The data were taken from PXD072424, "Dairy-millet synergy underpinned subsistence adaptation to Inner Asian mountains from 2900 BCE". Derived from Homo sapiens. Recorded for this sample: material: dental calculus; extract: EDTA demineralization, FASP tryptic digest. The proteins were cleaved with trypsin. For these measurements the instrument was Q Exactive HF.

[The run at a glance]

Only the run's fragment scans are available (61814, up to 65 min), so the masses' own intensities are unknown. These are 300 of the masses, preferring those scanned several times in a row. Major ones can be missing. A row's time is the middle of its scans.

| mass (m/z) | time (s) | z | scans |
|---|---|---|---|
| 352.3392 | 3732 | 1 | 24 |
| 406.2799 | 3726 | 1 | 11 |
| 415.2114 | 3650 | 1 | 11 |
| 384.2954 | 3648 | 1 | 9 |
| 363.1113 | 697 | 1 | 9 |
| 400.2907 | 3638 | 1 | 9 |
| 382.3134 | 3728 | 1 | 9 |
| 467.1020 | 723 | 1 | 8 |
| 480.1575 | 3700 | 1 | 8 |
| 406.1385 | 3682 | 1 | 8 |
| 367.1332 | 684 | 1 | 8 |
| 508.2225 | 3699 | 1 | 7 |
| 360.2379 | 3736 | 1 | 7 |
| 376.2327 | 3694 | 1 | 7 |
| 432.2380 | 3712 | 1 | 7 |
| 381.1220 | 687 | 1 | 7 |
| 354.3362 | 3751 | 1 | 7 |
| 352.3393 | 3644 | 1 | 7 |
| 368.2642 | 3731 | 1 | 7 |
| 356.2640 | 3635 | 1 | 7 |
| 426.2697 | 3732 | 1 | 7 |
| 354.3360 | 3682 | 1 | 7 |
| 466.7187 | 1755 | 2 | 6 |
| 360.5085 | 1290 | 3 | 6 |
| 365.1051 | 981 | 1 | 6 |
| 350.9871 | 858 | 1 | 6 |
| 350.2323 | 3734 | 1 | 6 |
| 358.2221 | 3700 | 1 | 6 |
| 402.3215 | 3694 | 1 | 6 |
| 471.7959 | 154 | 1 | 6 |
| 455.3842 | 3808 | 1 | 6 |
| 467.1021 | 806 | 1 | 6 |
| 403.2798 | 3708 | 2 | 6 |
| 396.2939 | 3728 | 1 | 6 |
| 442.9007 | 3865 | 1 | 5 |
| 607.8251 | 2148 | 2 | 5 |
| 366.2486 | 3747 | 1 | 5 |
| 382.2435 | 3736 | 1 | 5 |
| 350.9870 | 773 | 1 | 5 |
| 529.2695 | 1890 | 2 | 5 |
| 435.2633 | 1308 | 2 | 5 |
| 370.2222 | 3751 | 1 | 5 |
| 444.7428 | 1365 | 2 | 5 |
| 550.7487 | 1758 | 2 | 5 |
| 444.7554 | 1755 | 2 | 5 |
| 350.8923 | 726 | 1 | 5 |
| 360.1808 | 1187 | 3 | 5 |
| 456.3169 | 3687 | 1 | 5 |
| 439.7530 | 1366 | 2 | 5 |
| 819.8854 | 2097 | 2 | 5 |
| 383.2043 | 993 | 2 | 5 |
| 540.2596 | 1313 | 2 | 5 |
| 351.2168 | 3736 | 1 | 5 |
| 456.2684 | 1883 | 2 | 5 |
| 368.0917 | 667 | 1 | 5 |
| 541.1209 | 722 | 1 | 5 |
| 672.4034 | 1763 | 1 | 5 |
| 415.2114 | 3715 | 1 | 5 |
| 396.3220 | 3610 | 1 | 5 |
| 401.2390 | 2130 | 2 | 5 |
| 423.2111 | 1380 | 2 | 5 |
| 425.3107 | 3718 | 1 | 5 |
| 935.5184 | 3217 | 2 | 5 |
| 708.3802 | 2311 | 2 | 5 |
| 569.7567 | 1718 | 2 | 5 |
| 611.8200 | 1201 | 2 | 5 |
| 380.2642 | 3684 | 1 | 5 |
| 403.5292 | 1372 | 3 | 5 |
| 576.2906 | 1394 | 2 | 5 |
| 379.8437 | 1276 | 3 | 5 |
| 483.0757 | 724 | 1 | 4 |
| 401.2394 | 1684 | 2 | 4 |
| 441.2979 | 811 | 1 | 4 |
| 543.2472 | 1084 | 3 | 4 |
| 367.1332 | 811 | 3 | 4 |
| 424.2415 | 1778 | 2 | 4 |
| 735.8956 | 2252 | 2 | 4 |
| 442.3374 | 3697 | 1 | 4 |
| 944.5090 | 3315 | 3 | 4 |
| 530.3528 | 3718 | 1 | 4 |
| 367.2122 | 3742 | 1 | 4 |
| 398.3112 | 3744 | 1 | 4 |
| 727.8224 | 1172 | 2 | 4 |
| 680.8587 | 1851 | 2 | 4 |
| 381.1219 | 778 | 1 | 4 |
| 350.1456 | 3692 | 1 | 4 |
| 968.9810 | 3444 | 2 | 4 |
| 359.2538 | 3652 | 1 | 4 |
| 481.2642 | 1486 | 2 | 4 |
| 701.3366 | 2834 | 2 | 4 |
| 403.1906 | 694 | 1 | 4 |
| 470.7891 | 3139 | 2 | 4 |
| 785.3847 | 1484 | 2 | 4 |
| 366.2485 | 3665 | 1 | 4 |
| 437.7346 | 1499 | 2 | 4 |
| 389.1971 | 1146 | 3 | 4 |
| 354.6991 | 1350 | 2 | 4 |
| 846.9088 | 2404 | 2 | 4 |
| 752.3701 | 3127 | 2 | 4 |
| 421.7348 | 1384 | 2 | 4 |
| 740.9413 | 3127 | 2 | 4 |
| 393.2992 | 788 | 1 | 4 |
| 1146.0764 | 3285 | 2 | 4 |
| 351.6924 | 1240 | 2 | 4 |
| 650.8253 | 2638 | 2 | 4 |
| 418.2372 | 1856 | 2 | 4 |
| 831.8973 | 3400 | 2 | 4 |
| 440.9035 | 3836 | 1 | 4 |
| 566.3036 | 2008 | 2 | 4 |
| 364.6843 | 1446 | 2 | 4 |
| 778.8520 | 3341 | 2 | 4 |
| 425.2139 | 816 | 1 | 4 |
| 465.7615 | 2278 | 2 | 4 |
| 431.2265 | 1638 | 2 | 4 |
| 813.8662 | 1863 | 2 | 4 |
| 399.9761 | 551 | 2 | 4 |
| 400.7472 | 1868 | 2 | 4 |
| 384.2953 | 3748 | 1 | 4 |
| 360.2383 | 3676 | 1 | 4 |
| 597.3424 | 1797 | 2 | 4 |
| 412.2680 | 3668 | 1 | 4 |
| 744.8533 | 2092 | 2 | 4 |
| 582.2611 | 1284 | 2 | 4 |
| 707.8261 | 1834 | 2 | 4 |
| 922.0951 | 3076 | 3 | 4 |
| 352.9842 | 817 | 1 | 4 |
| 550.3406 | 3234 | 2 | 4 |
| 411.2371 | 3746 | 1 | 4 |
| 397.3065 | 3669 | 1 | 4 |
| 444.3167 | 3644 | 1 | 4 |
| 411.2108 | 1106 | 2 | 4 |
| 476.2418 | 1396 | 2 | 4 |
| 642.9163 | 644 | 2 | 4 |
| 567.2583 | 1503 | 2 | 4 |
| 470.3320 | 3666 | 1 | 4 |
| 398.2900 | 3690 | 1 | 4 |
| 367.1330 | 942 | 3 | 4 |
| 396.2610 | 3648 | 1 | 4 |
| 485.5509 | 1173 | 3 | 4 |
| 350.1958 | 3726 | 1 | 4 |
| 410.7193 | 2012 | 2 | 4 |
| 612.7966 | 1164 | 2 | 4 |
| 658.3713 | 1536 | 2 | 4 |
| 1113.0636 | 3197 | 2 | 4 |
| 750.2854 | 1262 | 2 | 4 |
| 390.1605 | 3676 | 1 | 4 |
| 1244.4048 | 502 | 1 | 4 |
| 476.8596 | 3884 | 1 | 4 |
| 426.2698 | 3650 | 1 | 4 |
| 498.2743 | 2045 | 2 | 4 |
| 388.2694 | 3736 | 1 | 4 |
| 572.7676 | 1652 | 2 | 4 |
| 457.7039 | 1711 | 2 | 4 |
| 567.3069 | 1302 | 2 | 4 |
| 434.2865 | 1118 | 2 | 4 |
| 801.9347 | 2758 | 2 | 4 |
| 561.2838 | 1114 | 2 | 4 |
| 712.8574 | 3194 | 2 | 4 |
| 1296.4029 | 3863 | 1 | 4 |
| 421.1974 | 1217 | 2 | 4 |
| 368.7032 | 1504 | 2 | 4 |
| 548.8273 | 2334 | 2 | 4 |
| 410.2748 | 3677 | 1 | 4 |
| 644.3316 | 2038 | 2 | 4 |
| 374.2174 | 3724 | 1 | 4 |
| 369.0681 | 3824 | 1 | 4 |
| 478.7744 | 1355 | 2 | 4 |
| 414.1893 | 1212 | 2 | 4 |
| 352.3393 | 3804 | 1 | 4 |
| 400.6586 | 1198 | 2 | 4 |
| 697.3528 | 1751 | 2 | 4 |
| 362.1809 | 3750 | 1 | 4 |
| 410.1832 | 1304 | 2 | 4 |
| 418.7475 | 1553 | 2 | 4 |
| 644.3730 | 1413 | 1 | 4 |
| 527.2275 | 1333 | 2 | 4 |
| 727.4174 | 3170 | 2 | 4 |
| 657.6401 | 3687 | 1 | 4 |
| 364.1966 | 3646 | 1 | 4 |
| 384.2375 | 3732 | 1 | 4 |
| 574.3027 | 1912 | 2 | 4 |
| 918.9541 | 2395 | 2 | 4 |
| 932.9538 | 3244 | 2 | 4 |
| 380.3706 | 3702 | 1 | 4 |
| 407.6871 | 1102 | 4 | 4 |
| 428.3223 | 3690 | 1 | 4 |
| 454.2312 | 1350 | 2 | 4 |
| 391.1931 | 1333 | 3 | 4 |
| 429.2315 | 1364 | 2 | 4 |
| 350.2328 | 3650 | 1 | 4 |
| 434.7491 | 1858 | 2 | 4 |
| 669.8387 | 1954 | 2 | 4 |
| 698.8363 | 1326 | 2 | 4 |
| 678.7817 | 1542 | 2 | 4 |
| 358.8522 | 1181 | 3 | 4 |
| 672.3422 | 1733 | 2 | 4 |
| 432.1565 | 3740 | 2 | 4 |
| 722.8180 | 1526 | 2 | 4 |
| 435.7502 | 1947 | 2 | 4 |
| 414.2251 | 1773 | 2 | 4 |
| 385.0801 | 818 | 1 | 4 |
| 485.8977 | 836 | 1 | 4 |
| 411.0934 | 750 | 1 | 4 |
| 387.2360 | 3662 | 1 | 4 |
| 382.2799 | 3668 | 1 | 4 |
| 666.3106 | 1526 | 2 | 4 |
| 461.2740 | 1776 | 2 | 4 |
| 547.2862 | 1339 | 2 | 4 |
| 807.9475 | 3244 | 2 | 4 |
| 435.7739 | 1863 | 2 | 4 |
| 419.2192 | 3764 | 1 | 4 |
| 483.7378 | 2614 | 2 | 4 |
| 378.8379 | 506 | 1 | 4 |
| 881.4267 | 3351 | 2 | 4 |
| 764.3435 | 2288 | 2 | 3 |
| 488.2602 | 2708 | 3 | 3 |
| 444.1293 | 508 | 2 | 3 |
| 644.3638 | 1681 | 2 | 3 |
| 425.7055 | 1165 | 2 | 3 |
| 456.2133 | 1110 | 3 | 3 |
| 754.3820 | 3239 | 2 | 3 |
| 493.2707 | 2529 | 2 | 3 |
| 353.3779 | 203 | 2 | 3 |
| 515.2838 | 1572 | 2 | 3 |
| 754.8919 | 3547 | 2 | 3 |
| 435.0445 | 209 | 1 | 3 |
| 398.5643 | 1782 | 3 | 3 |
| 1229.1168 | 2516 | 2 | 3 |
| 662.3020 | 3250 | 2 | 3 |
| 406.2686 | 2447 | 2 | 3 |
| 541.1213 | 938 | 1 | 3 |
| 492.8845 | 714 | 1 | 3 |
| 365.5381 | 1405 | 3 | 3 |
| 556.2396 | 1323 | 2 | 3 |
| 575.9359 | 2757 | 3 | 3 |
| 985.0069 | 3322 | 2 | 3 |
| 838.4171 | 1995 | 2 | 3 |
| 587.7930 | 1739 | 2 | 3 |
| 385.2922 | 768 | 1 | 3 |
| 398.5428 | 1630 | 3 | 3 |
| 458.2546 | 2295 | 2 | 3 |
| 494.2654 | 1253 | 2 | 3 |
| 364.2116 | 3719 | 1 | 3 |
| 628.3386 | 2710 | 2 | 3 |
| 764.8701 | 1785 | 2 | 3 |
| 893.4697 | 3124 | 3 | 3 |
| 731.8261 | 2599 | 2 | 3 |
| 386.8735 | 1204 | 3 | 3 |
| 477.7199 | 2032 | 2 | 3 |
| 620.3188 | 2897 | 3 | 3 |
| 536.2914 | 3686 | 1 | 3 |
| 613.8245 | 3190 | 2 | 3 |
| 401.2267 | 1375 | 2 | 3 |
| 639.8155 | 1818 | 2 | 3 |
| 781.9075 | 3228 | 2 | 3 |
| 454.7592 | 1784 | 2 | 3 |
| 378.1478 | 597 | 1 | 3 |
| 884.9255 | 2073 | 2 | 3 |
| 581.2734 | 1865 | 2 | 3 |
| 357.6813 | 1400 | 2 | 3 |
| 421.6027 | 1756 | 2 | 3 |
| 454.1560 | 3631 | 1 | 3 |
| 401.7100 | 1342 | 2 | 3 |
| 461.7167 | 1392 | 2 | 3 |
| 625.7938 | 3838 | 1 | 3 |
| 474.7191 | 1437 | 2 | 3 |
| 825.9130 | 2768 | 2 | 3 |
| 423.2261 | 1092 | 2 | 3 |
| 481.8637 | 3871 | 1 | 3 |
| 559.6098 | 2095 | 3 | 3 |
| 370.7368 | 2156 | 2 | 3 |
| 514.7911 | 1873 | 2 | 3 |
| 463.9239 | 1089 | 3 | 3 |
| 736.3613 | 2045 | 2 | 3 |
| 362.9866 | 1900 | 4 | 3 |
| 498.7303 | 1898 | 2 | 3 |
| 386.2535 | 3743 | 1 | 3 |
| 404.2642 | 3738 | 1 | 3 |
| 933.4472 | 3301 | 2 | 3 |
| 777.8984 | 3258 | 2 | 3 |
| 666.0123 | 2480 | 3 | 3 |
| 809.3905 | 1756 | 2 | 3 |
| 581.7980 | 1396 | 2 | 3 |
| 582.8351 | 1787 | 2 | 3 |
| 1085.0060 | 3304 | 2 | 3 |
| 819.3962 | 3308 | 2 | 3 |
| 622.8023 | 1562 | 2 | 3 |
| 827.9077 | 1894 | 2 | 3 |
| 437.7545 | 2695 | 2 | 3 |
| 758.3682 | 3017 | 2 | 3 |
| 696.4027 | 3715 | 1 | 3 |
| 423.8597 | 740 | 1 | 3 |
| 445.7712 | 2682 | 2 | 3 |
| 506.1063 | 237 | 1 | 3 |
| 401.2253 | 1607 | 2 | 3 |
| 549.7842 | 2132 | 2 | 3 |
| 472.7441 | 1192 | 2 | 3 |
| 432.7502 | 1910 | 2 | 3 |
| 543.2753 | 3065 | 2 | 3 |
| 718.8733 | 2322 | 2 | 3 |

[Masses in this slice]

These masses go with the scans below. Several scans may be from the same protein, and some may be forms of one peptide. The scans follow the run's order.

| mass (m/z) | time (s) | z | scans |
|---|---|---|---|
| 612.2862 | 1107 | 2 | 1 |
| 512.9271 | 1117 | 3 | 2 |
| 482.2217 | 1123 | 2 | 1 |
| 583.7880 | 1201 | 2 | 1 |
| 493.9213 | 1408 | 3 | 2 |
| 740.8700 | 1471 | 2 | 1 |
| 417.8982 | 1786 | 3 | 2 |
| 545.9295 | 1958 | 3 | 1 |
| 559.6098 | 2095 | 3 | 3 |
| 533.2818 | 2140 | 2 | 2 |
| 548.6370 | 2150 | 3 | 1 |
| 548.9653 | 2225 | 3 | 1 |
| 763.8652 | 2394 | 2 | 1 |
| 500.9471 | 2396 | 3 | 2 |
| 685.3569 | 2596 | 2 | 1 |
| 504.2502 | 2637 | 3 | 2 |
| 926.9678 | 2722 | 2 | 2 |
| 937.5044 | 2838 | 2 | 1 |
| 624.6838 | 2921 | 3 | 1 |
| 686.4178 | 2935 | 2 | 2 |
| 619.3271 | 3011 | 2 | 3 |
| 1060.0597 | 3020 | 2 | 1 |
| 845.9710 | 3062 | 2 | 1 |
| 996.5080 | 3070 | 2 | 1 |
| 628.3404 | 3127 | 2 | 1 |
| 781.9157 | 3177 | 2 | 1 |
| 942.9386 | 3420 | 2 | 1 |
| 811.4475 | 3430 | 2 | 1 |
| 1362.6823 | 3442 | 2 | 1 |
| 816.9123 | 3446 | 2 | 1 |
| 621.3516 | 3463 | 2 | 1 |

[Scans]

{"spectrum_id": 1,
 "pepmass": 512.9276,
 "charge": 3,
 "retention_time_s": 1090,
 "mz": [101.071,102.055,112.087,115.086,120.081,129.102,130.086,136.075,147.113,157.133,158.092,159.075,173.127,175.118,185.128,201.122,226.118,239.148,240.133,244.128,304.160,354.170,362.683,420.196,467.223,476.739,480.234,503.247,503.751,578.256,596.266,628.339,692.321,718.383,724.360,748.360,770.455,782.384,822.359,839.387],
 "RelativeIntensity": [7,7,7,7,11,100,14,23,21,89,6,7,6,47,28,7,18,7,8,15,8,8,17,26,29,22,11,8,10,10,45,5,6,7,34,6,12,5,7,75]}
Proposed peptide: KGQRDLYSGLN[+0.9840]Q[+0.9840]R
Reliability: 0.15
Not ruled out: TVLSNNLSPFAMDK, 0.10
Different peptides fit this precursor.
From: T-cell surface glycoprotein CD3 epsilon chain (CD3E, P07766), if the peptide is right
Assigned peaks, assuming the first:
| m/z | ion |
|---|---|
| 101.071 | Imm-Q |
| 112.087 | Imm-R-NH3 |
| 136.075 | Imm-Y |
| 158.092 | y1-NH3 |
| 175.118 | y1 |
| 304.160 | y2 |
| 420.196 | y7(2+) |
| 476.739 | y8(2+) |
| 822.359 | y7-NH3 |
| 839.387 | y7 |

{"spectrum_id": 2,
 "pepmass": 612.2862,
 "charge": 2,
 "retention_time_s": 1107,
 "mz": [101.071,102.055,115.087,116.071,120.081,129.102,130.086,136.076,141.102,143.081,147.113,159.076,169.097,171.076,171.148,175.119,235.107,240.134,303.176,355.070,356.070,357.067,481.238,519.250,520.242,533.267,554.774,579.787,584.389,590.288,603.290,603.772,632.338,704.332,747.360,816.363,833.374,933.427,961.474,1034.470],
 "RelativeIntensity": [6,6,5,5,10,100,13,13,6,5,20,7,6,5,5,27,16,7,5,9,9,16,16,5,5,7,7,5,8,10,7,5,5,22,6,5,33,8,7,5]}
Proposed peptide: DFKENAEQSR
Reliability: 0.99
Not ruled out: -
From: Antithrombin-III (SERPINC1, P01008)
Assigned peaks:
| m/z | ion |
|---|---|
| 101.071 | Imm-Q |
| 102.055 | Imm-E |
| 120.081 | Imm-F |
| 175.119 | y1 |
| 235.107 | a2 |
| 481.238 | y8(2+) |
| 519.250 | y4 |
| 520.242 | b4 |
| 554.774 | y9(2+) |
| 590.288 | y5 |
| 603.772 | parent-NH3(2+) |
| 704.332 | y6 |
| 833.374 | y7 |
| 961.474 | y8 |

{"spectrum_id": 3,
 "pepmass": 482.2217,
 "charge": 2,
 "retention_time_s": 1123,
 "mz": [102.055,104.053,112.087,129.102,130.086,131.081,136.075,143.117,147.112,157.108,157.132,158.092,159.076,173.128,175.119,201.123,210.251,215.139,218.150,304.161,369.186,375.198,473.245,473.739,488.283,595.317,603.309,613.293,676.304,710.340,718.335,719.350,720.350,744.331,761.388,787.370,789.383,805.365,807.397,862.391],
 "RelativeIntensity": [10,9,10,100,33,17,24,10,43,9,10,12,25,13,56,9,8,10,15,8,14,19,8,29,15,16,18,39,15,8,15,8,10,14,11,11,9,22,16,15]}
Proposed peptide: SASDDEIAR
Reliability: 0.99
Not ruled out: -
From: Acylamino-acid-releasing enzyme (APEH, P13798)
Assigned peaks:
| m/z | ion |
|---|---|
| 102.055 | Imm-E |
| 112.087 | Imm-R-NH3 |
| 131.081 | a2 |
| 157.108 | y1-H2O |
| 158.092 | y1-NH3 |
| 159.076 | b2 |
| 175.119 | y1 |
| 488.283 | y4 |
| 603.309 | y5 |
| 718.335 | y6 |
| 805.365 | y7 |

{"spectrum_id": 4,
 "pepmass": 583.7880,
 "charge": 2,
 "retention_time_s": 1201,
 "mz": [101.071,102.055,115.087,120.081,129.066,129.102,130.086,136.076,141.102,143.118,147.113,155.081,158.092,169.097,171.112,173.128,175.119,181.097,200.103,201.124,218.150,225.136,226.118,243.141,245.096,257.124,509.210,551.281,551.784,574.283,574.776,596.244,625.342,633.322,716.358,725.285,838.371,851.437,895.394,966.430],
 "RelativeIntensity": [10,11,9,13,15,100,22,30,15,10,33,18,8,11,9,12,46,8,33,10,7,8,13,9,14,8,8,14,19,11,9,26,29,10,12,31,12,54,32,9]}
Proposed peptide: APM[+15.9949]PEPQAPGR
Reliability: 0.99
Not ruled out: -
From: Immunoglobulin heavy constant mu (IGHM, P01871) (or a close relative)
Assigned peaks:
| m/z | ion |
|---|---|
| 101.071 | Imm-Q |
| 102.055 | Imm-E |
| 141.102 | a2 |
| 158.092 | y1-NH3 |
| 169.097 | b2 |
| 175.119 | y1 |
| 226.118 | internal APG |
| 551.784 | parent-CH4SO(2+) |
| 574.776 | parent-H2O(2+) |
| 625.342 | y6 |
| 838.371 | b8 |
| 851.437 | y8 |

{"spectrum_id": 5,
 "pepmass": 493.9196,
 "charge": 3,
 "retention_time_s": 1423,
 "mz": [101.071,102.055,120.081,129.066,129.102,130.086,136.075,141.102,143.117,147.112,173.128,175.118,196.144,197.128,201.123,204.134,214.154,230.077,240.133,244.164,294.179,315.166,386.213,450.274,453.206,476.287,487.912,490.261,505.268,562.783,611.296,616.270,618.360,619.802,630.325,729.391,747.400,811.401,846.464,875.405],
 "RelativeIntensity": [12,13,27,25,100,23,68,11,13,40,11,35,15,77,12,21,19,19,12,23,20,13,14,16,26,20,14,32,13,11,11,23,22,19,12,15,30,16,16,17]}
Proposed peptide: QINDYVEKGTQGK
Reliability: 0.99
Not ruled out: -
From: Alpha-1-antitrypsin (SERPINA1, P01009)
Assigned peaks:
| m/z | ion |
|---|---|
| 101.071 | a1 |
| 102.055 | Imm-E |
| 129.102 | y1-H2O |
| 130.086 | y1-NH3 |
| 136.075 | Imm-Y |
| 147.112 | y1 |
| 204.134 | y2 |
| 214.154 | a2 |
| 230.077 | internal ND |
| 315.166 | y3-NH3 |
| 453.206 | b4-H2O |
| 487.912 | parent-H2O(3+) |
| 490.261 | y5 |
| 505.268 | y9(2+) |
| 562.783 | y10(2+) |
| 611.296 | y11-NH3(2+) |
| 616.270 | b5-H2O |
| 618.360 | y6 |
| 619.802 | y11(2+) |
| 729.391 | y7-H2O |
| 747.400 | y7 |
| 846.464 | y8 |

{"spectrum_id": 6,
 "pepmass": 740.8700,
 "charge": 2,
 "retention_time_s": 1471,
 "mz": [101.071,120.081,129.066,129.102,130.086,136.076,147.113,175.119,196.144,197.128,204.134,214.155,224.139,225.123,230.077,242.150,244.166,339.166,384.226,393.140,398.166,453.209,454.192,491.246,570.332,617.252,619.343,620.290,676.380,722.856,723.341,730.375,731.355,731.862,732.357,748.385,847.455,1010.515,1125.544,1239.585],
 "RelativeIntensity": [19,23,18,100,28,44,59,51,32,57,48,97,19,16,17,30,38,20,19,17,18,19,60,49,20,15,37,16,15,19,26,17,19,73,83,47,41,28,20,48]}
Relative to scan 5, the neutral mass is about 0.99 Da heavier. Recurring here: that scan's y1 and y2. Moved by the same mass: that scan's y5 to 491.246, y6 to 619.343, y7 to 748.385, y8 to 847.455.
Proposed peptide: QINDYVEKGTQ[+0.9840]GK
Reliability: 0.95
Not ruled out: -
From: Alpha-1-antitrypsin (SERPINA1, P01009)
Assigned peaks:
| m/z | ion |
|---|---|
| 101.071 | a1 |
| 129.102 | y1-H2O |
| 130.086 | y1-NH3 |
| 136.076 | Imm-Y |
| 147.113 | y1 |
| 204.134 | y2 |
| 214.155 | a2 |
| 224.139 | b2-H2O |
| 225.123 | b2-NH3 |
| 230.077 | internal ND |
| 242.150 | b2 |
| 339.166 | b3-NH3 |
| 393.140 | internal NDY |
| 453.209 | b4-H2O |
| 454.192 | b4-NH3 |
| 491.246 | y5 |
| 617.252 | b5-NH3 |
| 619.343 | y6 |
| 730.375 | y7-H2O |
| 731.355 | y7-NH3 |
| 731.862 | parent-H2O(2+) |
| 732.357 | parent-NH3(2+) |
| 748.385 | y7 |
| 847.455 | y8 |
| 1010.515 | y9 |
| 1125.544 | y10 |
| 1239.585 | y11 |

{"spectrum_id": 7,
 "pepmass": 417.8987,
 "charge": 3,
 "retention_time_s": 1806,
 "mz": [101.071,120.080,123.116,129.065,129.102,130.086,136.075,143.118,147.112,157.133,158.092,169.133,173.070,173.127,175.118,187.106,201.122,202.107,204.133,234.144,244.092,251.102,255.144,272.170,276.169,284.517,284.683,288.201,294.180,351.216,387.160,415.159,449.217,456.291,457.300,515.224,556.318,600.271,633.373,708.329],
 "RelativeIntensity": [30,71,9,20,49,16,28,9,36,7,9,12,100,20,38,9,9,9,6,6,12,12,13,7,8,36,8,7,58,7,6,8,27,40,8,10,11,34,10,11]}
Proposed peptide: N[+0.9840]RN[+0.9840]VNPVALPR
Reliability: 0.80
Not ruled out: N[+0.9840]RNVN[+0.9840]PVALPR, 0.10
The fragments leave the site open.
From: Cathepsin G (CTSG, P08311)
Assigned peaks, assuming the first:
| m/z | ion |
|---|---|
| 158.092 | y1-NH3 |
| 175.118 | y1 |
| 255.144 | y2-NH3 |
| 272.170 | y2 |
| 387.160 | b3 |
| 456.291 | y4 |
| 600.271 | b5 |

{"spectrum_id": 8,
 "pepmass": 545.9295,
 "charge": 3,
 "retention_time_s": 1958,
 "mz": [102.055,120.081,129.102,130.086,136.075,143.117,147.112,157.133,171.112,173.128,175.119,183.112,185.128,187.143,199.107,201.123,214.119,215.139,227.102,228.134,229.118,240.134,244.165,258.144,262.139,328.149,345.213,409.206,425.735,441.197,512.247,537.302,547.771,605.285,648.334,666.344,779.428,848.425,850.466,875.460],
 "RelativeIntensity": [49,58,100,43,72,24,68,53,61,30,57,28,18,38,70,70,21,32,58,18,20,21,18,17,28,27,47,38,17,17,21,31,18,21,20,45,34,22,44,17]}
Proposed peptide: TPEVDDEALEKFDK
Reliability: 0.99
Not ruled out: -
From: Beta-lactoglobulin (LGB, P02754, Bos taurus), a common contaminant
Assigned peaks:
| m/z | ion |
|---|---|
| 102.055 | Imm-E |
| 120.081 | Imm-F |
| 129.102 | y1-H2O |
| 130.086 | y1-NH3 |
| 147.112 | y1 |
| 157.133 | internal AL-CO |
| 171.112 | a2 |
| 185.128 | internal AL |
| 199.107 | b2 |
| 201.123 | internal EV-CO |
| 227.102 | internal PE |
| 229.118 | internal EV |
| 240.134 | internal EK-H2O |
| 258.144 | internal EK |
| 262.139 | y2 |
| 328.149 | b3 |
| 409.206 | y3 |
| 425.735 | y7(2+) |
| 441.197 | internal PEVD |
| 512.247 | y13(3+) |
| 537.302 | y4 |
| 547.771 | y9(2+) |
| 605.285 | y10(2+) |
| 648.334 | y5-H2O |
| 666.344 | y5 |
| 779.428 | y6 |
| 850.466 | y7 |

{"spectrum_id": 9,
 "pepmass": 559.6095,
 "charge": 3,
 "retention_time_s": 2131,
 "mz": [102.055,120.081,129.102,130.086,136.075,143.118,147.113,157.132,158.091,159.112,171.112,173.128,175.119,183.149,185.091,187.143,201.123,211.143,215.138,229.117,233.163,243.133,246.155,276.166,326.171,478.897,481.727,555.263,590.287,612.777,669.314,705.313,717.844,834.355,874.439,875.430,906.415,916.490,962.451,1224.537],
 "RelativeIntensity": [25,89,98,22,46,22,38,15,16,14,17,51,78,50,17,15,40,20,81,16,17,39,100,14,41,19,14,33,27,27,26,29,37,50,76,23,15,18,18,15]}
Proposed peptide: LQ[+0.9840]PLDFKEN[+0.9840]AEQSR
Reliability: 0.95
Not ruled out: -
From: Antithrombin-III (SERPINC1, P01008)
Assigned peaks:
| m/z | ion |
|---|---|
| 102.055 | Imm-E |
| 120.081 | Imm-F |
| 158.091 | y1-NH3 |
| 175.119 | y1 |
| 183.149 | internal PL-CO |
| 201.123 | internal LD-CO |
| 211.143 | internal PL |
| 215.138 | a2 |
| 229.117 | internal LD |
| 243.133 | b2 |
| 326.171 | internal PLD |
| 478.897 | y12(3+) |
| 481.727 | y8(2+) |
| 555.263 | y9(2+) |
| 590.287 | y5 |
| 612.777 | y10(2+) |
| 669.314 | y11(2+) |
| 705.313 | y6 |
| 717.844 | y12(2+) |
| 834.355 | y7 |
| 962.451 | y8 |
| 1224.537 | y10 |

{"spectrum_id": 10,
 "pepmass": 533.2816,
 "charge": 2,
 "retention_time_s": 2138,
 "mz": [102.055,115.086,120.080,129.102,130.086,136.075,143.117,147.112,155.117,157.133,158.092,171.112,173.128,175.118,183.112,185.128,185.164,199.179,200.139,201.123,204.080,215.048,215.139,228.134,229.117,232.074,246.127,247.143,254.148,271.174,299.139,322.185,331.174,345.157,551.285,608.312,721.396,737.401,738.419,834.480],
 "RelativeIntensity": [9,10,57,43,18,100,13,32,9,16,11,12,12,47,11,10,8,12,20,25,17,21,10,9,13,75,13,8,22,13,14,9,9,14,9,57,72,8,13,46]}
Proposed peptide: AC[+57.0215]IIGTQFR
Reliability: 0.99
Not ruled out: -
From: Myeloperoxidase (MPO, P05164)
Assigned peaks:
| m/z | ion |
|---|---|
| 120.080 | Imm-F |
| 143.117 | internal IG-CO |
| 158.092 | y1-NH3 |
| 171.112 | internal IG |
| 175.118 | y1 |
| 204.080 | a2 |
| 232.074 | b2 |
| 322.185 | y2 |
| 345.157 | b3 |
| 608.312 | y5 |
| 721.396 | y6 |
| 834.480 | y7 |

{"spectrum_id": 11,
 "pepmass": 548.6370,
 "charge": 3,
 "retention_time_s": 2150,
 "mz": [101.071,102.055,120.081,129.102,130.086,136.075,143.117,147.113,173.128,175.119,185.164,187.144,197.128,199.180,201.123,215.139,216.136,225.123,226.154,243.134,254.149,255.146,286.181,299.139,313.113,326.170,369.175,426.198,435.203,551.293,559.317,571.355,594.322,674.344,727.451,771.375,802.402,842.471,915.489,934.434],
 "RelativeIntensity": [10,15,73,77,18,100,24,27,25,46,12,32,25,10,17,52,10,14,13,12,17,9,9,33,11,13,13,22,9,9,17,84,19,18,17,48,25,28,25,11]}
Proposed peptide: ELTIGSKLQDAEIAR
Reliability: 0.99
Not ruled out: -
From: Protein S100-A6 (S100A6, P06703)
Assigned peaks:
| m/z | ion |
|---|---|
| 101.071 | Imm-Q |
| 102.055 | a1 |
| 175.119 | y1 |
| 215.139 | a2 |
| 225.123 | b2-H2O |
| 243.134 | b2 |
| 326.170 | b3-H2O |
| 559.317 | y5 |
| 594.322 | y11(2+) |
| 674.344 | y6 |
| 802.402 | y7 |
| 915.489 | y8 |

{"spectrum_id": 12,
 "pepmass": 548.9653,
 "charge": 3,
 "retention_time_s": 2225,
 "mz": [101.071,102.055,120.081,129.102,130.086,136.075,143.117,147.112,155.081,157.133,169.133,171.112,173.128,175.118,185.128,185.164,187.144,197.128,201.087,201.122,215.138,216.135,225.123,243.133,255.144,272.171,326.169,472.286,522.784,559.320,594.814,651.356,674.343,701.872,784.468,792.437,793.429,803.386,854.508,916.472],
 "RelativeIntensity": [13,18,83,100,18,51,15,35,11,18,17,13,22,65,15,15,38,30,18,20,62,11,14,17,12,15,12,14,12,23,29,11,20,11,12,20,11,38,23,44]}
Against scan 11, the neutral mass is about 0.98 Da heavier. The peaks in common include scan 11's b2, y1, y5 and y6. Shifted by that mass, divided by the ion's charge: scan 11's y7 to 803.386, y8 to 916.472, y11(2+) to 594.814.
Proposed peptide: ELTIGSKLQ[+0.9840]DAEIAR
Reliability: 0.99
Not ruled out: -
From: Protein S100-A6 (S100A6, P06703)
Assigned peaks:
| m/z | ion |
|---|---|
| 102.055 | a1 |
| 175.118 | y1 |
| 215.138 | a2 |
| 225.123 | b2-H2O |
| 243.133 | b2 |
| 326.169 | b3-H2O |
| 522.784 | y9(2+) |
| 559.320 | y5 |
| 594.814 | y11(2+) |
| 651.356 | y12(2+) |
| 674.343 | y6 |
| 701.872 | y13(2+) |
| 803.386 | y7 |
| 916.472 | y8 |

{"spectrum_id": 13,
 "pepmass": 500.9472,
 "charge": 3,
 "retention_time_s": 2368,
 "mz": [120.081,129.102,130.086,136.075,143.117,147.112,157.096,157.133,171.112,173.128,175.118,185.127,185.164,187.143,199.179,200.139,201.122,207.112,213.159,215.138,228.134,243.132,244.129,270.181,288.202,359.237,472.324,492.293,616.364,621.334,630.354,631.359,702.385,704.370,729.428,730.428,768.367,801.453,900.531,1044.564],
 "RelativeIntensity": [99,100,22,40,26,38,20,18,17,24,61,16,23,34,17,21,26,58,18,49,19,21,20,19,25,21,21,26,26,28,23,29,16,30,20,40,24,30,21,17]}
Proposed peptide: LETLDKN[+0.9840]N[+0.9840]VLAIR
Reliability: 0.95
Not ruled out: -
From: Olfactomedin-4 (OLFM4, Q6UX06)
Assigned peaks:
| m/z | ion |
|---|---|
| 175.118 | y1 |
| 215.138 | a2 |
| 243.132 | b2 |
| 288.202 | y2 |
| 359.237 | y3 |
| 472.324 | y4 |
| 621.334 | y11-NH3(2+) |
| 801.453 | y7 |
| 1044.564 | y9 |

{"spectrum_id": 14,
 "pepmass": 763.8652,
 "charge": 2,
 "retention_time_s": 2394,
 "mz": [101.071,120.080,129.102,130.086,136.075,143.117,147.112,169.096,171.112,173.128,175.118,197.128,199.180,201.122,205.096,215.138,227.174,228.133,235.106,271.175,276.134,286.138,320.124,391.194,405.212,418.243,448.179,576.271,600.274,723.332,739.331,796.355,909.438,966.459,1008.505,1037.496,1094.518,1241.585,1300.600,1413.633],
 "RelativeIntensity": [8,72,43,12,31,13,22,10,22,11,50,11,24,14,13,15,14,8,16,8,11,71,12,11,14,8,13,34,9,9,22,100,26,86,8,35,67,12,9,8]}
Proposed peptide: GGSKGGSISGGGYGSGGGK
Reliability: 0.40
Not ruled out: GGSKGGSSIGGGYGSGGGK, 0.20
These differ by one swap of neighbours.
From: Keratin, type II cytoskeletal 2 epidermal (KRT2, P35908) (or a close relative), a common contaminant, if the peptide is right
Assigned peaks, assuming the first:
| m/z | ion |
|---|---|
| 129.102 | y1-H2O |
| 130.086 | y1-NH3 |
| 136.075 | Imm-Y |
| 147.112 | y1 |
| 405.212 | y5 |
| 739.331 | y9 |
| 796.355 | y10 |

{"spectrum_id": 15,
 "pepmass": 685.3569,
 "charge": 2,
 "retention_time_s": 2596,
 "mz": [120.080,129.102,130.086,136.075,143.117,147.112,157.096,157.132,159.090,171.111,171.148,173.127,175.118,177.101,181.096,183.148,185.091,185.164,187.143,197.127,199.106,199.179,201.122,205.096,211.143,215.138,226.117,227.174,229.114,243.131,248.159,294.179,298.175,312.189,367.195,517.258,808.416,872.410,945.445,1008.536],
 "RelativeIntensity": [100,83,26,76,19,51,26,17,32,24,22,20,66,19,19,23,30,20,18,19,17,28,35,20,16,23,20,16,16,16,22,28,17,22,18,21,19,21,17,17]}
Proposed peptide: SPLSISTAFAM[+15.9949]TK
Reliability: 0.65
Not ruled out: -
From: Antithrombin-III (SERPINC1, P01008), if the peptide is right
Assigned peaks:
| m/z | ion |
|---|---|
| 120.080 | Imm-F |
| 129.102 | y1-H2O |
| 130.086 | y1-NH3 |
| 147.112 | y1 |
| 157.096 | a2 |
| 185.091 | b2 |
| 248.159 | y2 |
| 298.175 | b3 |
| 367.195 | b4-H2O |
| 808.416 | y8-CH4SO |
| 872.410 | y8 |
| 1008.536 | y10-CH4SO |

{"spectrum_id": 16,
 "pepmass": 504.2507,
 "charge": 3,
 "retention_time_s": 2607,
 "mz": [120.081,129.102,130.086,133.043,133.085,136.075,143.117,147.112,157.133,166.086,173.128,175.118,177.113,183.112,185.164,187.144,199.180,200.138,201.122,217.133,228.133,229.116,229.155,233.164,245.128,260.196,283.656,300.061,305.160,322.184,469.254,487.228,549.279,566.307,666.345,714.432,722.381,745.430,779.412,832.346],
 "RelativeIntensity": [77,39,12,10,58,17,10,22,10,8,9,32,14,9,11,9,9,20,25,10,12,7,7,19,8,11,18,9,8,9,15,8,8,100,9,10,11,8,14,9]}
Proposed peptide: IKN[+0.9840]Q[+0.9840]ADC[+57.0215]IPFFR
Reliability: 0.80
Not ruled out: -
From: Myeloperoxidase (MPO, P05164), if the peptide is right
Assigned peaks:
| m/z | ion |
|---|---|
| 120.081 | Imm-F |
| 133.043 | Imm-C(cam) |
| 175.118 | y1 |
| 283.656 | y4(2+) |
| 305.160 | y2-NH3 |
| 322.184 | y2 |
| 469.254 | y3 |
| 549.279 | y4-NH3 |
| 566.307 | y4 |
| 832.346 | b7 |

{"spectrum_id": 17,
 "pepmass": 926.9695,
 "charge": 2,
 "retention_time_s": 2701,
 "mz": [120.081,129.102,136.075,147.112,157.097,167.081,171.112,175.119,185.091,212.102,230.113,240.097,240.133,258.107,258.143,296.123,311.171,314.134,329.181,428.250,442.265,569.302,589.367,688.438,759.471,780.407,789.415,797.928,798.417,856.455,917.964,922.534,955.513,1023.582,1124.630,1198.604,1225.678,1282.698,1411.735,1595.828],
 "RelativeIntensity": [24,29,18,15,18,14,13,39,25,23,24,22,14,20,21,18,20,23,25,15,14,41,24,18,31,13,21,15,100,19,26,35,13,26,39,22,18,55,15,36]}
Proposed peptide: QEPSQ[+0.9840]GTTTYAVTSILR
Reliability: 0.98
Not ruled out: -
From: Immunoglobulin alpha-2 heavy chain (P0DOX2) (or a close relative)
Assigned peaks:
| m/z | ion |
|---|---|
| 136.075 | Imm-Y |
| 157.097 | internal PS-CO |
| 167.081 | internal PS-H2O |
| 171.112 | internal AV |
| 175.119 | y1 |
| 185.091 | internal PS |
| 230.113 | a2 |
| 240.097 | b2-H2O |
| 258.107 | b2 |
| 296.123 | internal EPS-H2O |
| 314.134 | internal EPS |
| 589.367 | y5 |
| 688.438 | y6 |
| 759.471 | y7 |
| 789.415 | y15-H2O(2+) |
| 798.417 | y15(2+) |
| 917.964 | parent-H2O(2+) |
| 922.534 | y8 |
| 1023.582 | y9 |
| 1124.630 | y10 |
| 1225.678 | y11 |
| 1282.698 | y12 |
| 1411.735 | y13 |
| 1595.828 | y15 |

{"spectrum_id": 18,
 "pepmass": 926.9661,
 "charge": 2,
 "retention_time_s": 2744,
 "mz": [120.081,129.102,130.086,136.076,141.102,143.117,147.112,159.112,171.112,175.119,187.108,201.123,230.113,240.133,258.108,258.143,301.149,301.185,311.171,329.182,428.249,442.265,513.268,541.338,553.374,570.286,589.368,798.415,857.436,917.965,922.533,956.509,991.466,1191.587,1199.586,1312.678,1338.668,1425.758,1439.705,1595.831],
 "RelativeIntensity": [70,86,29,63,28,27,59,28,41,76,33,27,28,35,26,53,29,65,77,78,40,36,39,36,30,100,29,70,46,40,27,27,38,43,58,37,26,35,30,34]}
Proposed peptide: QEPSQ[+0.9840]GTTTYAVTSILR
Reliability: 0.45
Not ruled out: -
From: Immunoglobulin alpha-2 heavy chain (P0DOX2) (or a close relative), if the peptide is right
Assigned peaks:
| m/z | ion |
|---|---|
| 136.076 | Imm-Y |
| 175.119 | y1 |
| 230.113 | a2 |
| 258.108 | b2 |
| 589.368 | y5 |
| 798.415 | y15(2+) |
| 917.965 | parent-H2O(2+) |
| 922.533 | y8 |
| 1595.831 | y15 |

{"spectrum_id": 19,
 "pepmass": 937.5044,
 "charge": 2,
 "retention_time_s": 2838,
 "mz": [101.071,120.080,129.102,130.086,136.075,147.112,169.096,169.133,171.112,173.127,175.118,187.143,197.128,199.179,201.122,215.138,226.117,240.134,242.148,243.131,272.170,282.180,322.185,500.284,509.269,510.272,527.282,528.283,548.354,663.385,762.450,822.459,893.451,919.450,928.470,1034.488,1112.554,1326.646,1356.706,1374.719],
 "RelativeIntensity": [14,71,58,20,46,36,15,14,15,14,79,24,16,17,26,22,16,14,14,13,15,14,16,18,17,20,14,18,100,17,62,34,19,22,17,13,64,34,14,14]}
Proposed peptide: TELRPGETLN[+0.9840]VN[+0.9840]FLLR
Reliability: 0.90
Not ruled out: -
From: Complement C3 (C3, P01024)
Assigned peaks:
| m/z | ion |
|---|---|
| 120.080 | Imm-F |
| 175.118 | y1 |
| 187.143 | internal TL-CO |
| 197.128 | internal TL-H2O |
| 215.138 | internal TL |
| 243.131 | internal EL |
| 500.284 | b4 |
| 548.354 | y4 |
| 663.385 | y5 |
| 762.450 | y6 |
| 822.459 | y14(2+) |
| 1112.554 | b10 |
| 1326.646 | b12 |
| 1356.706 | y12-H2O |
| 1374.719 | y12 |

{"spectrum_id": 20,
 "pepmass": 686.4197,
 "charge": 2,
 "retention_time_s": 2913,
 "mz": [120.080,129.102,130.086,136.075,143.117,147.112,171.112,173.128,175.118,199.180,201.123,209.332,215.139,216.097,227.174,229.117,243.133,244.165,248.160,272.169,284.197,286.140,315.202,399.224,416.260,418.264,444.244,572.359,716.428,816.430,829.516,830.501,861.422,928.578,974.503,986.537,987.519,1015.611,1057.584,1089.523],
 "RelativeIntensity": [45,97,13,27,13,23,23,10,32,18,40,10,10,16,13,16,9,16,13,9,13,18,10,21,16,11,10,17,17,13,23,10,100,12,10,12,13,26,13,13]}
Proposed peptide: DLKSVLGQLGITK
Reliability: 0.99
Not ruled out: -
From: Alpha-1-antitrypsin (SERPINA1, P01009)
Assigned peaks:
| m/z | ion |
|---|---|
| 129.102 | y1-H2O |
| 130.086 | y1-NH3 |
| 147.112 | y1 |
| 201.123 | a2 |
| 229.117 | b2 |
| 248.160 | y2 |
| 284.197 | internal LGI |
| 315.202 | internal KSV |
| 418.264 | y4 |
| 444.244 | b4 |
| 572.359 | y11(2+) |
| 716.428 | y7 |
| 829.516 | y8 |
| 928.578 | y9 |
| 1015.611 | y10 |

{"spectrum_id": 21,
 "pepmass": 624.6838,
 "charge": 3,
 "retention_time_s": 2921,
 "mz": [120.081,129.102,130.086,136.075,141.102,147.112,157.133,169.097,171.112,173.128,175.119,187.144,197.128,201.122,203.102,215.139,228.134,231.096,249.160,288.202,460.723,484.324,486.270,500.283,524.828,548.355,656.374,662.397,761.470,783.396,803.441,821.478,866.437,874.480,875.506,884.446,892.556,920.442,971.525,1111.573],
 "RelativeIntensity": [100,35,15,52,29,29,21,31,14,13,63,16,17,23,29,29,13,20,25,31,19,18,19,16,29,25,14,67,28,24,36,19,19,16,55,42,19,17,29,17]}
Compared with scan 19, this peptide measures about 1.96 Da lighter. Recurring here: that scan's b4, y1 and y4. Moved by the same mass, divided by the ion's charge: scan 19's y14(2+) to 821.478.
Proposed peptide: TELRPGETLNVNFLLR
Reliability: 0.99
Not ruled out: -
From: Complement C3 (C3, P01024)
Assigned peaks:
| m/z | ion |
|---|---|
| 120.081 | Imm-F |
| 175.119 | y1 |
| 187.144 | internal TL-CO |
| 197.128 | internal TL-H2O |
| 203.102 | a2 |
| 215.139 | internal TL |
| 228.134 | internal LN |
| 231.096 | b2 |
| 288.202 | y2 |
| 500.283 | b4 |
| 548.355 | y4 |
| 662.397 | y5 |
| 761.470 | y6 |
| 783.396 | b7 |
| 821.478 | y14(2+) |
| 866.437 | b8-H2O |
| 875.506 | y7 |
| 884.446 | b8 |
| 1111.573 | b10 |

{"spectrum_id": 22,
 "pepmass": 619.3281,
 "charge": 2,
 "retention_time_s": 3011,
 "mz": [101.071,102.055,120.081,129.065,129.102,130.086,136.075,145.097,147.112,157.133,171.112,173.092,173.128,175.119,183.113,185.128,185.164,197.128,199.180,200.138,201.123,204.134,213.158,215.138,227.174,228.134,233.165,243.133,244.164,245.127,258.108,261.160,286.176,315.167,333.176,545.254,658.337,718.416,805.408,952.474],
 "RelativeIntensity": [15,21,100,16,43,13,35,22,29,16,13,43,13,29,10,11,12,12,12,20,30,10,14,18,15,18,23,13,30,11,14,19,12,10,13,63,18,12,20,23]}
Proposed peptide: TAIFFLPDEGK
Reliability: 0.99
Not ruled out: -
From: Alpha-1-antitrypsin (SERPINA1, P01009)
Assigned peaks:
| m/z | ion |
|---|---|
| 102.055 | Imm-E |
| 120.081 | Imm-F |
| 129.102 | y1-H2O |
| 130.086 | y1-NH3 |
| 145.097 | a2 |
| 147.112 | y1 |
| 157.133 | internal AI-CO |
| 173.092 | b2 |
| 185.128 | internal AI |
| 204.134 | y2 |
| 233.165 | internal IF-CO |
| 261.160 | internal IF |
| 286.176 | b3 |
| 315.167 | y3-H2O |
| 333.176 | y3 |
| 545.254 | y5 |
| 658.337 | y6 |
| 805.408 | y7 |
| 952.474 | y8 |

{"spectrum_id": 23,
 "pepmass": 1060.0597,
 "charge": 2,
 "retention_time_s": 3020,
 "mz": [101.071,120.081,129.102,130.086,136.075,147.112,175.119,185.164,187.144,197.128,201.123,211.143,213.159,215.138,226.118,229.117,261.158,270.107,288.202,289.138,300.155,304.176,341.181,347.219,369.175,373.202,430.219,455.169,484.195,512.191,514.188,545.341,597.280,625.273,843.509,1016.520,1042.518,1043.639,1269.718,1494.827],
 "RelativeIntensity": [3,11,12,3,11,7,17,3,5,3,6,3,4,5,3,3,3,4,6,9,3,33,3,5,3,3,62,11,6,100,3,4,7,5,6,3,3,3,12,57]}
Proposed peptide: RFC[+47.9847]GLPQPETVGQLGTVLR
Reliability: 0.90
Not ruled out: -
From: Myeloperoxidase (MPO, P05164)
Assigned peaks:
| m/z | ion |
|---|---|
| 101.071 | Imm-Q |
| 120.081 | Imm-F |
| 175.119 | y1 |
| 185.164 | internal VL-CO |
| 201.123 | internal TV |
| 211.143 | internal LP |
| 213.159 | internal VL |
| 226.118 | internal PQ |
| 288.202 | y2 |
| 304.176 | b2 |
| 455.169 | b3 |
| 484.195 | a4 |
| 512.191 | b4 |
| 545.341 | y5 |
| 597.280 | a5 |
| 625.273 | b5 |
| 843.509 | y8 |
| 1269.718 | y12 |
| 1494.827 | y14 |

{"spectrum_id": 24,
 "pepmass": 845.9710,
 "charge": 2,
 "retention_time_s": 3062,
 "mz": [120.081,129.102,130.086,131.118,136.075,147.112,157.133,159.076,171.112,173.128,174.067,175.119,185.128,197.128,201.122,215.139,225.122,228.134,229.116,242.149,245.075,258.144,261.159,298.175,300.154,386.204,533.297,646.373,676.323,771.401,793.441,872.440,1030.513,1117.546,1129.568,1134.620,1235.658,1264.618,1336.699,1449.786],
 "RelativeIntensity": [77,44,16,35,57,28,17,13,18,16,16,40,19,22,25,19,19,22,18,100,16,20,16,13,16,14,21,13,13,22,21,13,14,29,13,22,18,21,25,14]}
Proposed peptide: LQLTTGNGLFLSEGLK
Reliability: 0.99
Not ruled out: -
From: Alpha-1-antitrypsin (SERPINA1, P01009)
Assigned peaks:
| m/z | ion |
|---|---|
| 120.081 | Imm-F |
| 129.102 | y1-H2O |
| 130.086 | y1-NH3 |
| 147.112 | y1 |
| 225.122 | b2-NH3 |
| 242.149 | b2 |
| 300.154 | internal EGL |
| 533.297 | y5 |
| 646.373 | y6 |
| 793.441 | y7 |
| 1134.620 | y11 |
| 1235.658 | y12 |
| 1336.699 | y13 |
| 1449.786 | y14 |

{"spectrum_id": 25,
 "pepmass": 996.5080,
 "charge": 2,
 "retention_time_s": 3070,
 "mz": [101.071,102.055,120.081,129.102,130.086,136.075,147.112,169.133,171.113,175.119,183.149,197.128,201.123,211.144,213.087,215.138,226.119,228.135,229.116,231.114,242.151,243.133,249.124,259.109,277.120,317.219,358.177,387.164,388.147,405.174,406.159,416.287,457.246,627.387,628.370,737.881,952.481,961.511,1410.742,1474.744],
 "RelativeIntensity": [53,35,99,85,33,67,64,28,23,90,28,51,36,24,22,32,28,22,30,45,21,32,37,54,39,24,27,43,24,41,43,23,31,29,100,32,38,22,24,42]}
Proposed peptide: EFQLPSSQ[+0.9840]ISM[+15.9949]VPN[+0.9840]VGLK
Reliability: 0.85
Not ruled out: -
From: Bactericidal permeability-increasing protein (BPI, P17213)
Assigned peaks:
| m/z | ion |
|---|---|
| 101.071 | Imm-Q |
| 102.055 | a1 |
| 120.081 | Imm-F |
| 129.102 | y1-H2O |
| 130.086 | y1-NH3 |
| 147.112 | y1 |
| 169.133 | internal VP-CO |
| 171.113 | internal GL |
| 183.149 | internal LP-CO |
| 197.128 | internal VP |
| 201.123 | internal IS |
| 211.144 | internal LP |
| 213.087 | internal PN[+0.9840] |
| 215.138 | internal Q[+0.9840]I-CO |
| 242.151 | internal QL |
| 243.133 | internal Q[+0.9840]I |
| 249.124 | a2 |
| 259.109 | b2-H2O |
| 277.120 | b2 |
| 317.219 | y3 |
| 387.164 | b3-H2O |
| 388.147 | b3-NH3 |
| 405.174 | b3 |
| 416.287 | y4 |
| 628.370 | y6 |
| 737.881 | y14(2+) |
| 961.511 | y9 |
| 1410.742 | y14-CH4SO |
| 1474.744 | y14 |

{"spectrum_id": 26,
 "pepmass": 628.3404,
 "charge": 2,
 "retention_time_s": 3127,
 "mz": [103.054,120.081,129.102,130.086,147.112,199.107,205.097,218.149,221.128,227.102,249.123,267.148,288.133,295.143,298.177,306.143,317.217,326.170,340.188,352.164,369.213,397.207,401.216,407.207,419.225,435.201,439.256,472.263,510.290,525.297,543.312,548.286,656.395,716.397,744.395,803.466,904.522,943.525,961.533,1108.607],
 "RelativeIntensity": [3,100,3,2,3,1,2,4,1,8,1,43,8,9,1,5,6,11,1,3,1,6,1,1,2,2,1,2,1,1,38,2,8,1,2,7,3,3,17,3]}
Proposed peptide: FFGTFLPEVAK
Reliability: 0.99
Not ruled out: -
From: Bactericidal permeability-increasing protein (BPI, P17213)
Assigned peaks:
| m/z | ion |
|---|---|
| 120.081 | Imm-F |
| 129.102 | y1-H2O |
| 130.086 | y1-NH3 |
| 147.112 | y1 |
| 199.107 | internal PE-CO |
| 205.097 | internal FG |
| 218.149 | y2 |
| 221.128 | internal TF-CO |
| 227.102 | internal PE |
| 249.123 | internal TF |
| 267.148 | a2 |
| 288.133 | internal FGT-H2O |
| 295.143 | b2 |
| 306.143 | internal FGT |
| 317.217 | y3 |
| 326.170 | internal PEV |
| 340.188 | internal LPE |
| 352.164 | b3 |
| 397.207 | internal PEVA |
| 419.225 | internal GTFL |
| 435.201 | b4-H2O |
| 439.256 | internal LPEV |
| 472.263 | y9-H2O(2+) |
| 525.297 | y5-H2O |
| 543.312 | y5 |
| 656.395 | y6 |
| 803.466 | y7 |
| 943.525 | y9-H2O |
| 961.533 | y9 |
| 1108.607 | y10 |

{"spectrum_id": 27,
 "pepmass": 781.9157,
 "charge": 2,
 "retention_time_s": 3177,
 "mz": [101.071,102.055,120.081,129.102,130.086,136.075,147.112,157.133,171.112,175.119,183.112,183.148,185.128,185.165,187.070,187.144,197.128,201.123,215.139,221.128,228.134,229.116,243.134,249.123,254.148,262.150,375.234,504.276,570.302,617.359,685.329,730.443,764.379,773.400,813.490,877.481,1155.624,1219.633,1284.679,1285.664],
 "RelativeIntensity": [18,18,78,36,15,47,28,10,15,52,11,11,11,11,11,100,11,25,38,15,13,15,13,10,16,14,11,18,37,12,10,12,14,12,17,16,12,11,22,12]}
Proposed peptide: TIQNDIM[+15.9949]LLQ[+0.9840]LSR with an M+1 precursor
Reliability: 0.85
Not ruled out: -
From: Cathepsin G (CTSG, P08311)
Assigned peaks:
| m/z | ion |
|---|---|
| 101.071 | Imm-Q |
| 175.119 | y1 |
| 187.144 | a2 |
| 197.128 | b2-H2O |
| 215.139 | b2 |
| 262.150 | y2 |
| 375.234 | y3 |
| 504.276 | y4 |
| 617.359 | y5 |
| 730.443 | y6 |
| 877.481 | y7 |
| 1219.633 | y10 |

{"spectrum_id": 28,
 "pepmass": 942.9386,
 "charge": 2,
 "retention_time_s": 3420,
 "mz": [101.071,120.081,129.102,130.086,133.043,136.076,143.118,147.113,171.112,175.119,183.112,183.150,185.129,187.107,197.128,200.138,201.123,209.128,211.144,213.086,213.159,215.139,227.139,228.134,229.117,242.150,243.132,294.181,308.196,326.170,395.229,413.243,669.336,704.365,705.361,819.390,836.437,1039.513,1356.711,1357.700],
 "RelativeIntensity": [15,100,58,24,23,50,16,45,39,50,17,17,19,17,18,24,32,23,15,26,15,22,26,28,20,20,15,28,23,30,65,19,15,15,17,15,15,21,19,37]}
Proposed peptide: LGAC[+57.0215]N[+0.9840]DTLQ[+0.9840]QLM[+15.9949]EVFK
Reliability: 0.55
Not ruled out: LGAC[+57.0215]N[+0.9840]DTLQQ[+0.9840]LM[+15.9949]EVFK, 0.20
The fragments leave the site open.
From: Antithrombin-III (SERPINC1, P01008), if the peptide is right
Assigned peaks, assuming the first:
| m/z | ion |
|---|---|
| 101.071 | Imm-Q |
| 120.081 | Imm-F |
| 129.102 | y1-H2O |
| 130.086 | y1-NH3 |
| 133.043 | Imm-C(cam) |
| 143.118 | a2 |
| 147.113 | y1 |
| 171.112 | b2 |
| 242.150 | b3 |
| 294.181 | y2 |
| 1039.513 | y8 |

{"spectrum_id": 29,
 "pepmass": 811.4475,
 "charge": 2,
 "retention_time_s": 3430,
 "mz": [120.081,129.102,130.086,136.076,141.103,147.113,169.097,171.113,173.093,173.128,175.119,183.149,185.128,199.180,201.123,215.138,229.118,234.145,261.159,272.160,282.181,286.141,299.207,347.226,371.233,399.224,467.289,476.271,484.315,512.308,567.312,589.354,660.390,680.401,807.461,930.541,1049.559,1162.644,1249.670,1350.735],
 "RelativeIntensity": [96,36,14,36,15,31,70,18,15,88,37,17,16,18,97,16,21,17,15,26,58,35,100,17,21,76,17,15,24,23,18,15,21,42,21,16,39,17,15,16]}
Proposed peptide: SLATSINQFALELSK
Reliability: 0.99
Not ruled out: -
From: Serpin B10 (SERPINB10, P48595)
Assigned peaks:
| m/z | ion |
|---|---|
| 120.081 | Imm-F |
| 129.102 | y1-H2O |
| 130.086 | y1-NH3 |
| 147.113 | y1 |
| 173.093 | internal AT |
| 173.128 | a2 |
| 185.128 | internal LA |
| 201.123 | b2 |
| 234.145 | y2 |
| 272.160 | b3 |
| 347.226 | y3 |
| 476.271 | y4 |
| 589.354 | y5 |
| 660.390 | y6 |
| 807.461 | y7 |
| 1049.559 | y9 |
| 1162.644 | y10 |
| 1249.670 | y11 |
| 1350.735 | y12 |

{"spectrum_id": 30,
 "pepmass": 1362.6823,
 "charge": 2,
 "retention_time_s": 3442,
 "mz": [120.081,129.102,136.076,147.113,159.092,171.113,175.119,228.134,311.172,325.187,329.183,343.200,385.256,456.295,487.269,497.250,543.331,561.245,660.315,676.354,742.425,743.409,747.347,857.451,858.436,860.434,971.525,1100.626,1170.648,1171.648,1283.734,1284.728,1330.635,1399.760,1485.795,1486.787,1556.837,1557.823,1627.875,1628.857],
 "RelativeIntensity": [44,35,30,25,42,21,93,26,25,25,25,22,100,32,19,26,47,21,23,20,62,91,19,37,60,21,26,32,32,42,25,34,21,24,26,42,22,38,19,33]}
Proposed peptide: VAGTWYSLAM[+15.9949]AASDISLLDAQ[+0.9840]SAPLR
Reliability: 0.90
Not ruled out: -
From: Beta-lactoglobulin (LGB, P02754, Bos taurus), a common contaminant
Assigned peaks:
| m/z | ion |
|---|---|
| 136.076 | Imm-Y |
| 159.092 | Imm-W |
| 171.113 | b2 |
| 175.119 | y1 |
| 228.134 | b3 |
| 311.172 | b4-H2O |
| 329.183 | b4 |
| 385.256 | y3 |
| 456.295 | y4 |
| 497.250 | b5-H2O |
| 543.331 | y5 |
| 660.315 | b6-H2O |
| 743.409 | y7 |
| 747.347 | b7-H2O |
| 858.436 | y8 |
| 860.434 | b8-H2O |
| 971.525 | y9 |
| 1171.648 | y11 |
| 1284.728 | y12 |
| 1399.760 | y13 |
| 1486.787 | y14 |
| 1557.823 | y15 |
| 1628.857 | y16 |

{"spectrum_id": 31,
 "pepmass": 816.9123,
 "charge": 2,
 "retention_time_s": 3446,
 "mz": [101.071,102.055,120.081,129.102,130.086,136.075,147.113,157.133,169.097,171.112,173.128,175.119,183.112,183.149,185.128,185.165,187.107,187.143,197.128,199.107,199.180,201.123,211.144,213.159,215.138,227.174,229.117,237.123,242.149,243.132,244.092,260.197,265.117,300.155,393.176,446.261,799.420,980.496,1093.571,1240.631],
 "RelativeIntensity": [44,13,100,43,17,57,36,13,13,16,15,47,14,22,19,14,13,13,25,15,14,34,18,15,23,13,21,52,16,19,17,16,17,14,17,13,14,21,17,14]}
Proposed peptide: TYQFLQ[+0.9840]EYLDAIK
Reliability: 0.95
Not ruled out: -
From: Serpin B4 (SERPINB4, P48594)
Assigned peaks:
| m/z | ion |
|---|---|
| 101.071 | Imm-Q |
| 102.055 | Imm-E |
| 120.081 | Imm-F |
| 129.102 | y1-H2O |
| 130.086 | y1-NH3 |
| 136.075 | Imm-Y |
| 147.113 | y1 |
| 157.133 | internal AI-CO |
| 185.128 | internal AI |
| 201.123 | internal LD-CO |
| 215.138 | internal LQ[+0.9840]-CO |
| 229.117 | internal LD |
| 237.123 | a2 |
| 243.132 | internal LQ[+0.9840] |
| 260.197 | y2 |
| 265.117 | b2 |
| 300.155 | internal LDA |
| 393.176 | b3 |
| 446.261 | y4 |
| 980.496 | y8 |
| 1093.571 | y9 |
| 1240.631 | y10 |

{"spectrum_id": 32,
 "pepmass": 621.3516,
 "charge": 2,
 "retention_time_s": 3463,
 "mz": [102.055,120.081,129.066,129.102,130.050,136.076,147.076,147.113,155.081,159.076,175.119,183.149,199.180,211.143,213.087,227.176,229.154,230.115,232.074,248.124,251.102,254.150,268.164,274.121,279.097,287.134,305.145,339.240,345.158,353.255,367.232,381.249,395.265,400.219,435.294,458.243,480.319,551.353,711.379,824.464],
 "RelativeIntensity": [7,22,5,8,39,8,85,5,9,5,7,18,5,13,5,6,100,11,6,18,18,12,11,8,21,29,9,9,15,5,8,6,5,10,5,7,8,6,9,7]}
Proposed peptide: VGPLLAC[+57.0215]IIGTQ
Reliability: 0.99
Not ruled out: -
From: Myeloperoxidase (MPO, P05164)
Assigned peaks:
| m/z | ion |
|---|---|
| 129.066 | y1-H2O |
| 129.102 | a2 |
| 130.050 | y1-NH3 |
| 147.076 | y1 |
| 155.081 | internal GP |
| 159.076 | internal GT |
| 183.149 | internal PL-CO |
| 199.180 | internal LL-CO |
| 211.143 | internal PL |
| 227.176 | internal LL |
| 230.115 | y2-H2O |
| 232.074 | internal AC[+57.0215] |
| 248.124 | y2 |
| 254.150 | b3 |
| 268.164 | internal GPL |
| 274.121 | internal C[+57.0215]I |
| 287.134 | y3-H2O |
| 305.145 | y3 |
| 339.240 | a4 |
| 345.158 | internal LAC[+57.0215] |
| 367.232 | b4 |
| 381.249 | internal GPLL |
| 395.265 | internal PLLA |
| 400.219 | y4-H2O |
| 458.243 | internal LLAC[+57.0215] |
| 480.319 | b5 |
| 551.353 | b6 |
| 711.379 | b7 |
| 824.464 | b8 |

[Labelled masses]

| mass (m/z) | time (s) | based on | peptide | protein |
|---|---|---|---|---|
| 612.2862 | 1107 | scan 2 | DFKENAEQSR | SERPINC1 |
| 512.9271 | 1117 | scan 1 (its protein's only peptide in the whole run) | KGQRDLYSGLN[+0.9840]Q[+0.9840]R (only a guess) | CD3E, if the peptide is right (rests on one peptide) |
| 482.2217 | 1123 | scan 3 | SASDDEIAR | APEH |
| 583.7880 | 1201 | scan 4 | APM[+15.9949]PEPQAPGR | IGHM (or a close relative) |
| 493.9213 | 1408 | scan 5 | QINDYVEKGTQGK | SERPINA1 |
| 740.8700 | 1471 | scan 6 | QINDYVEKGTQ[+0.9840]GK | SERPINA1 |
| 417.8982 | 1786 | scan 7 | N[+0.9840]RN[+0.9840]VNPVALPR (site uncertain) | CTSG |
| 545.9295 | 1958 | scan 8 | TPEVDDEALEKFDK | LGB of Bos taurus, a contaminant |
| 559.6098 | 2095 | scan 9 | LQ[+0.9840]PLDFKEN[+0.9840]AEQSR | SERPINC1 |
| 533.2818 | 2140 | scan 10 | AC[+57.0215]IIGTQFR | MPO |
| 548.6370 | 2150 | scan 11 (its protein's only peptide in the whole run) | ELTIGSKLQDAEIAR | S100A6 (rests on one peptide) |
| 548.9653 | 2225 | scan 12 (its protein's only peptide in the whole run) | ELTIGSKLQ[+0.9840]DAEIAR | S100A6 (rests on one peptide) |
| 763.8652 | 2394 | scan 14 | GGSKGGSISGGGYGSGGGK (only a guess) | KRT2 (or a close relative), a contaminant, if the peptide is right |
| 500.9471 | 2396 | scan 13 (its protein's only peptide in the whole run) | LETLDKN[+0.9840]N[+0.9840]VLAIR | OLFM4 (rests on one peptide) |
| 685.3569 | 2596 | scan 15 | SPLSISTAFAM[+15.9949]TK (uncertain) | SERPINC1, if the peptide is right |
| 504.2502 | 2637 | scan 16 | IKN[+0.9840]Q[+0.9840]ADC[+57.0215]IPFFR (uncertain) | MPO, if the peptide is right |
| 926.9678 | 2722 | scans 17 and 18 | QEPSQ[+0.9840]GTTTYAVTSILR | Immunoglobulin alpha-2 heavy chain (P0DOX2) (or a close relative) |
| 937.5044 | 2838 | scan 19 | TELRPGETLN[+0.9840]VN[+0.9840]FLLR | C3 |
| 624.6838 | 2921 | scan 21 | TELRPGETLNVNFLLR | C3 |
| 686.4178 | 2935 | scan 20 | DLKSVLGQLGITK | SERPINA1 |
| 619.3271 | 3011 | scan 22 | TAIFFLPDEGK | SERPINA1 |
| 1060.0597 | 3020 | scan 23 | RFC[+47.9847]GLPQPETVGQLGTVLR | MPO |
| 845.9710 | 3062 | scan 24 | LQLTTGNGLFLSEGLK | SERPINA1 |
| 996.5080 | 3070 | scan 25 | EFQLPSSQ[+0.9840]ISM[+15.9949]VPN[+0.9840]VGLK | BPI |
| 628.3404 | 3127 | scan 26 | FFGTFLPEVAK | BPI |
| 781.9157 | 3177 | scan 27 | TIQNDIM[+15.9949]LLQ[+0.9840]LSR with an M+1 precursor | CTSG |
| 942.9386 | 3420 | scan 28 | LGAC[+57.0215]N[+0.9840]DTLQ[+0.9840]QLM[+15.9949]EVFK (uncertain) | SERPINC1, if the peptide is right |
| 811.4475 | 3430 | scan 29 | SLATSINQFALELSK | SERPINB10 |
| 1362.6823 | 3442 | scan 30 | VAGTWYSLAM[+15.9949]AASDISLLDAQ[+0.9840]SAPLR | LGB of Bos taurus, a contaminant |
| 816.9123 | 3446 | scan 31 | TYQFLQ[+0.9840]EYLDAIK | SERPINB4 |
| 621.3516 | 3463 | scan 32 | VGPLLAC[+57.0215]IIGTQ | MPO |

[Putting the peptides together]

- Scans 2 and 9: 2 peptides of Antithrombin-III (SERPINC1, P01008). These scans cover residues 202-215 of its 464 residues. Scans 15 and 28 may belong here too.
- Scans 5, 6, 20, 22 and 24: 4 peptides of Alpha-1-antitrypsin (SERPINA1, P01009). These scans cover residues 134-149, 180-192, 273-283 and 322-334 of its 418 residues.
- Scans 7 and 27: 2 peptides of Cathepsin G (CTSG, P08311). These scans cover residues 104-116 and 121-131 of its 255 residues.
- Scans 8 and 30: 2 peptides of Beta-lactoglobulin (LGB, P02754, Bos taurus), a common contaminant. These scans cover residues 31-56 and 141-154 of its 178 residues.
- Scans 10, 23 and 32: 3 peptides of Myeloperoxidase (MPO, P05164). These scans cover residues 604-622 and 657-670 of its 745 residues. Scan 16 may belong here too.
- Scans 25 and 26: 2 peptides of Bactericidal permeability-increasing protein (BPI, P17213). These scans cover residues 91-108 and 328-338 of its 487 residues.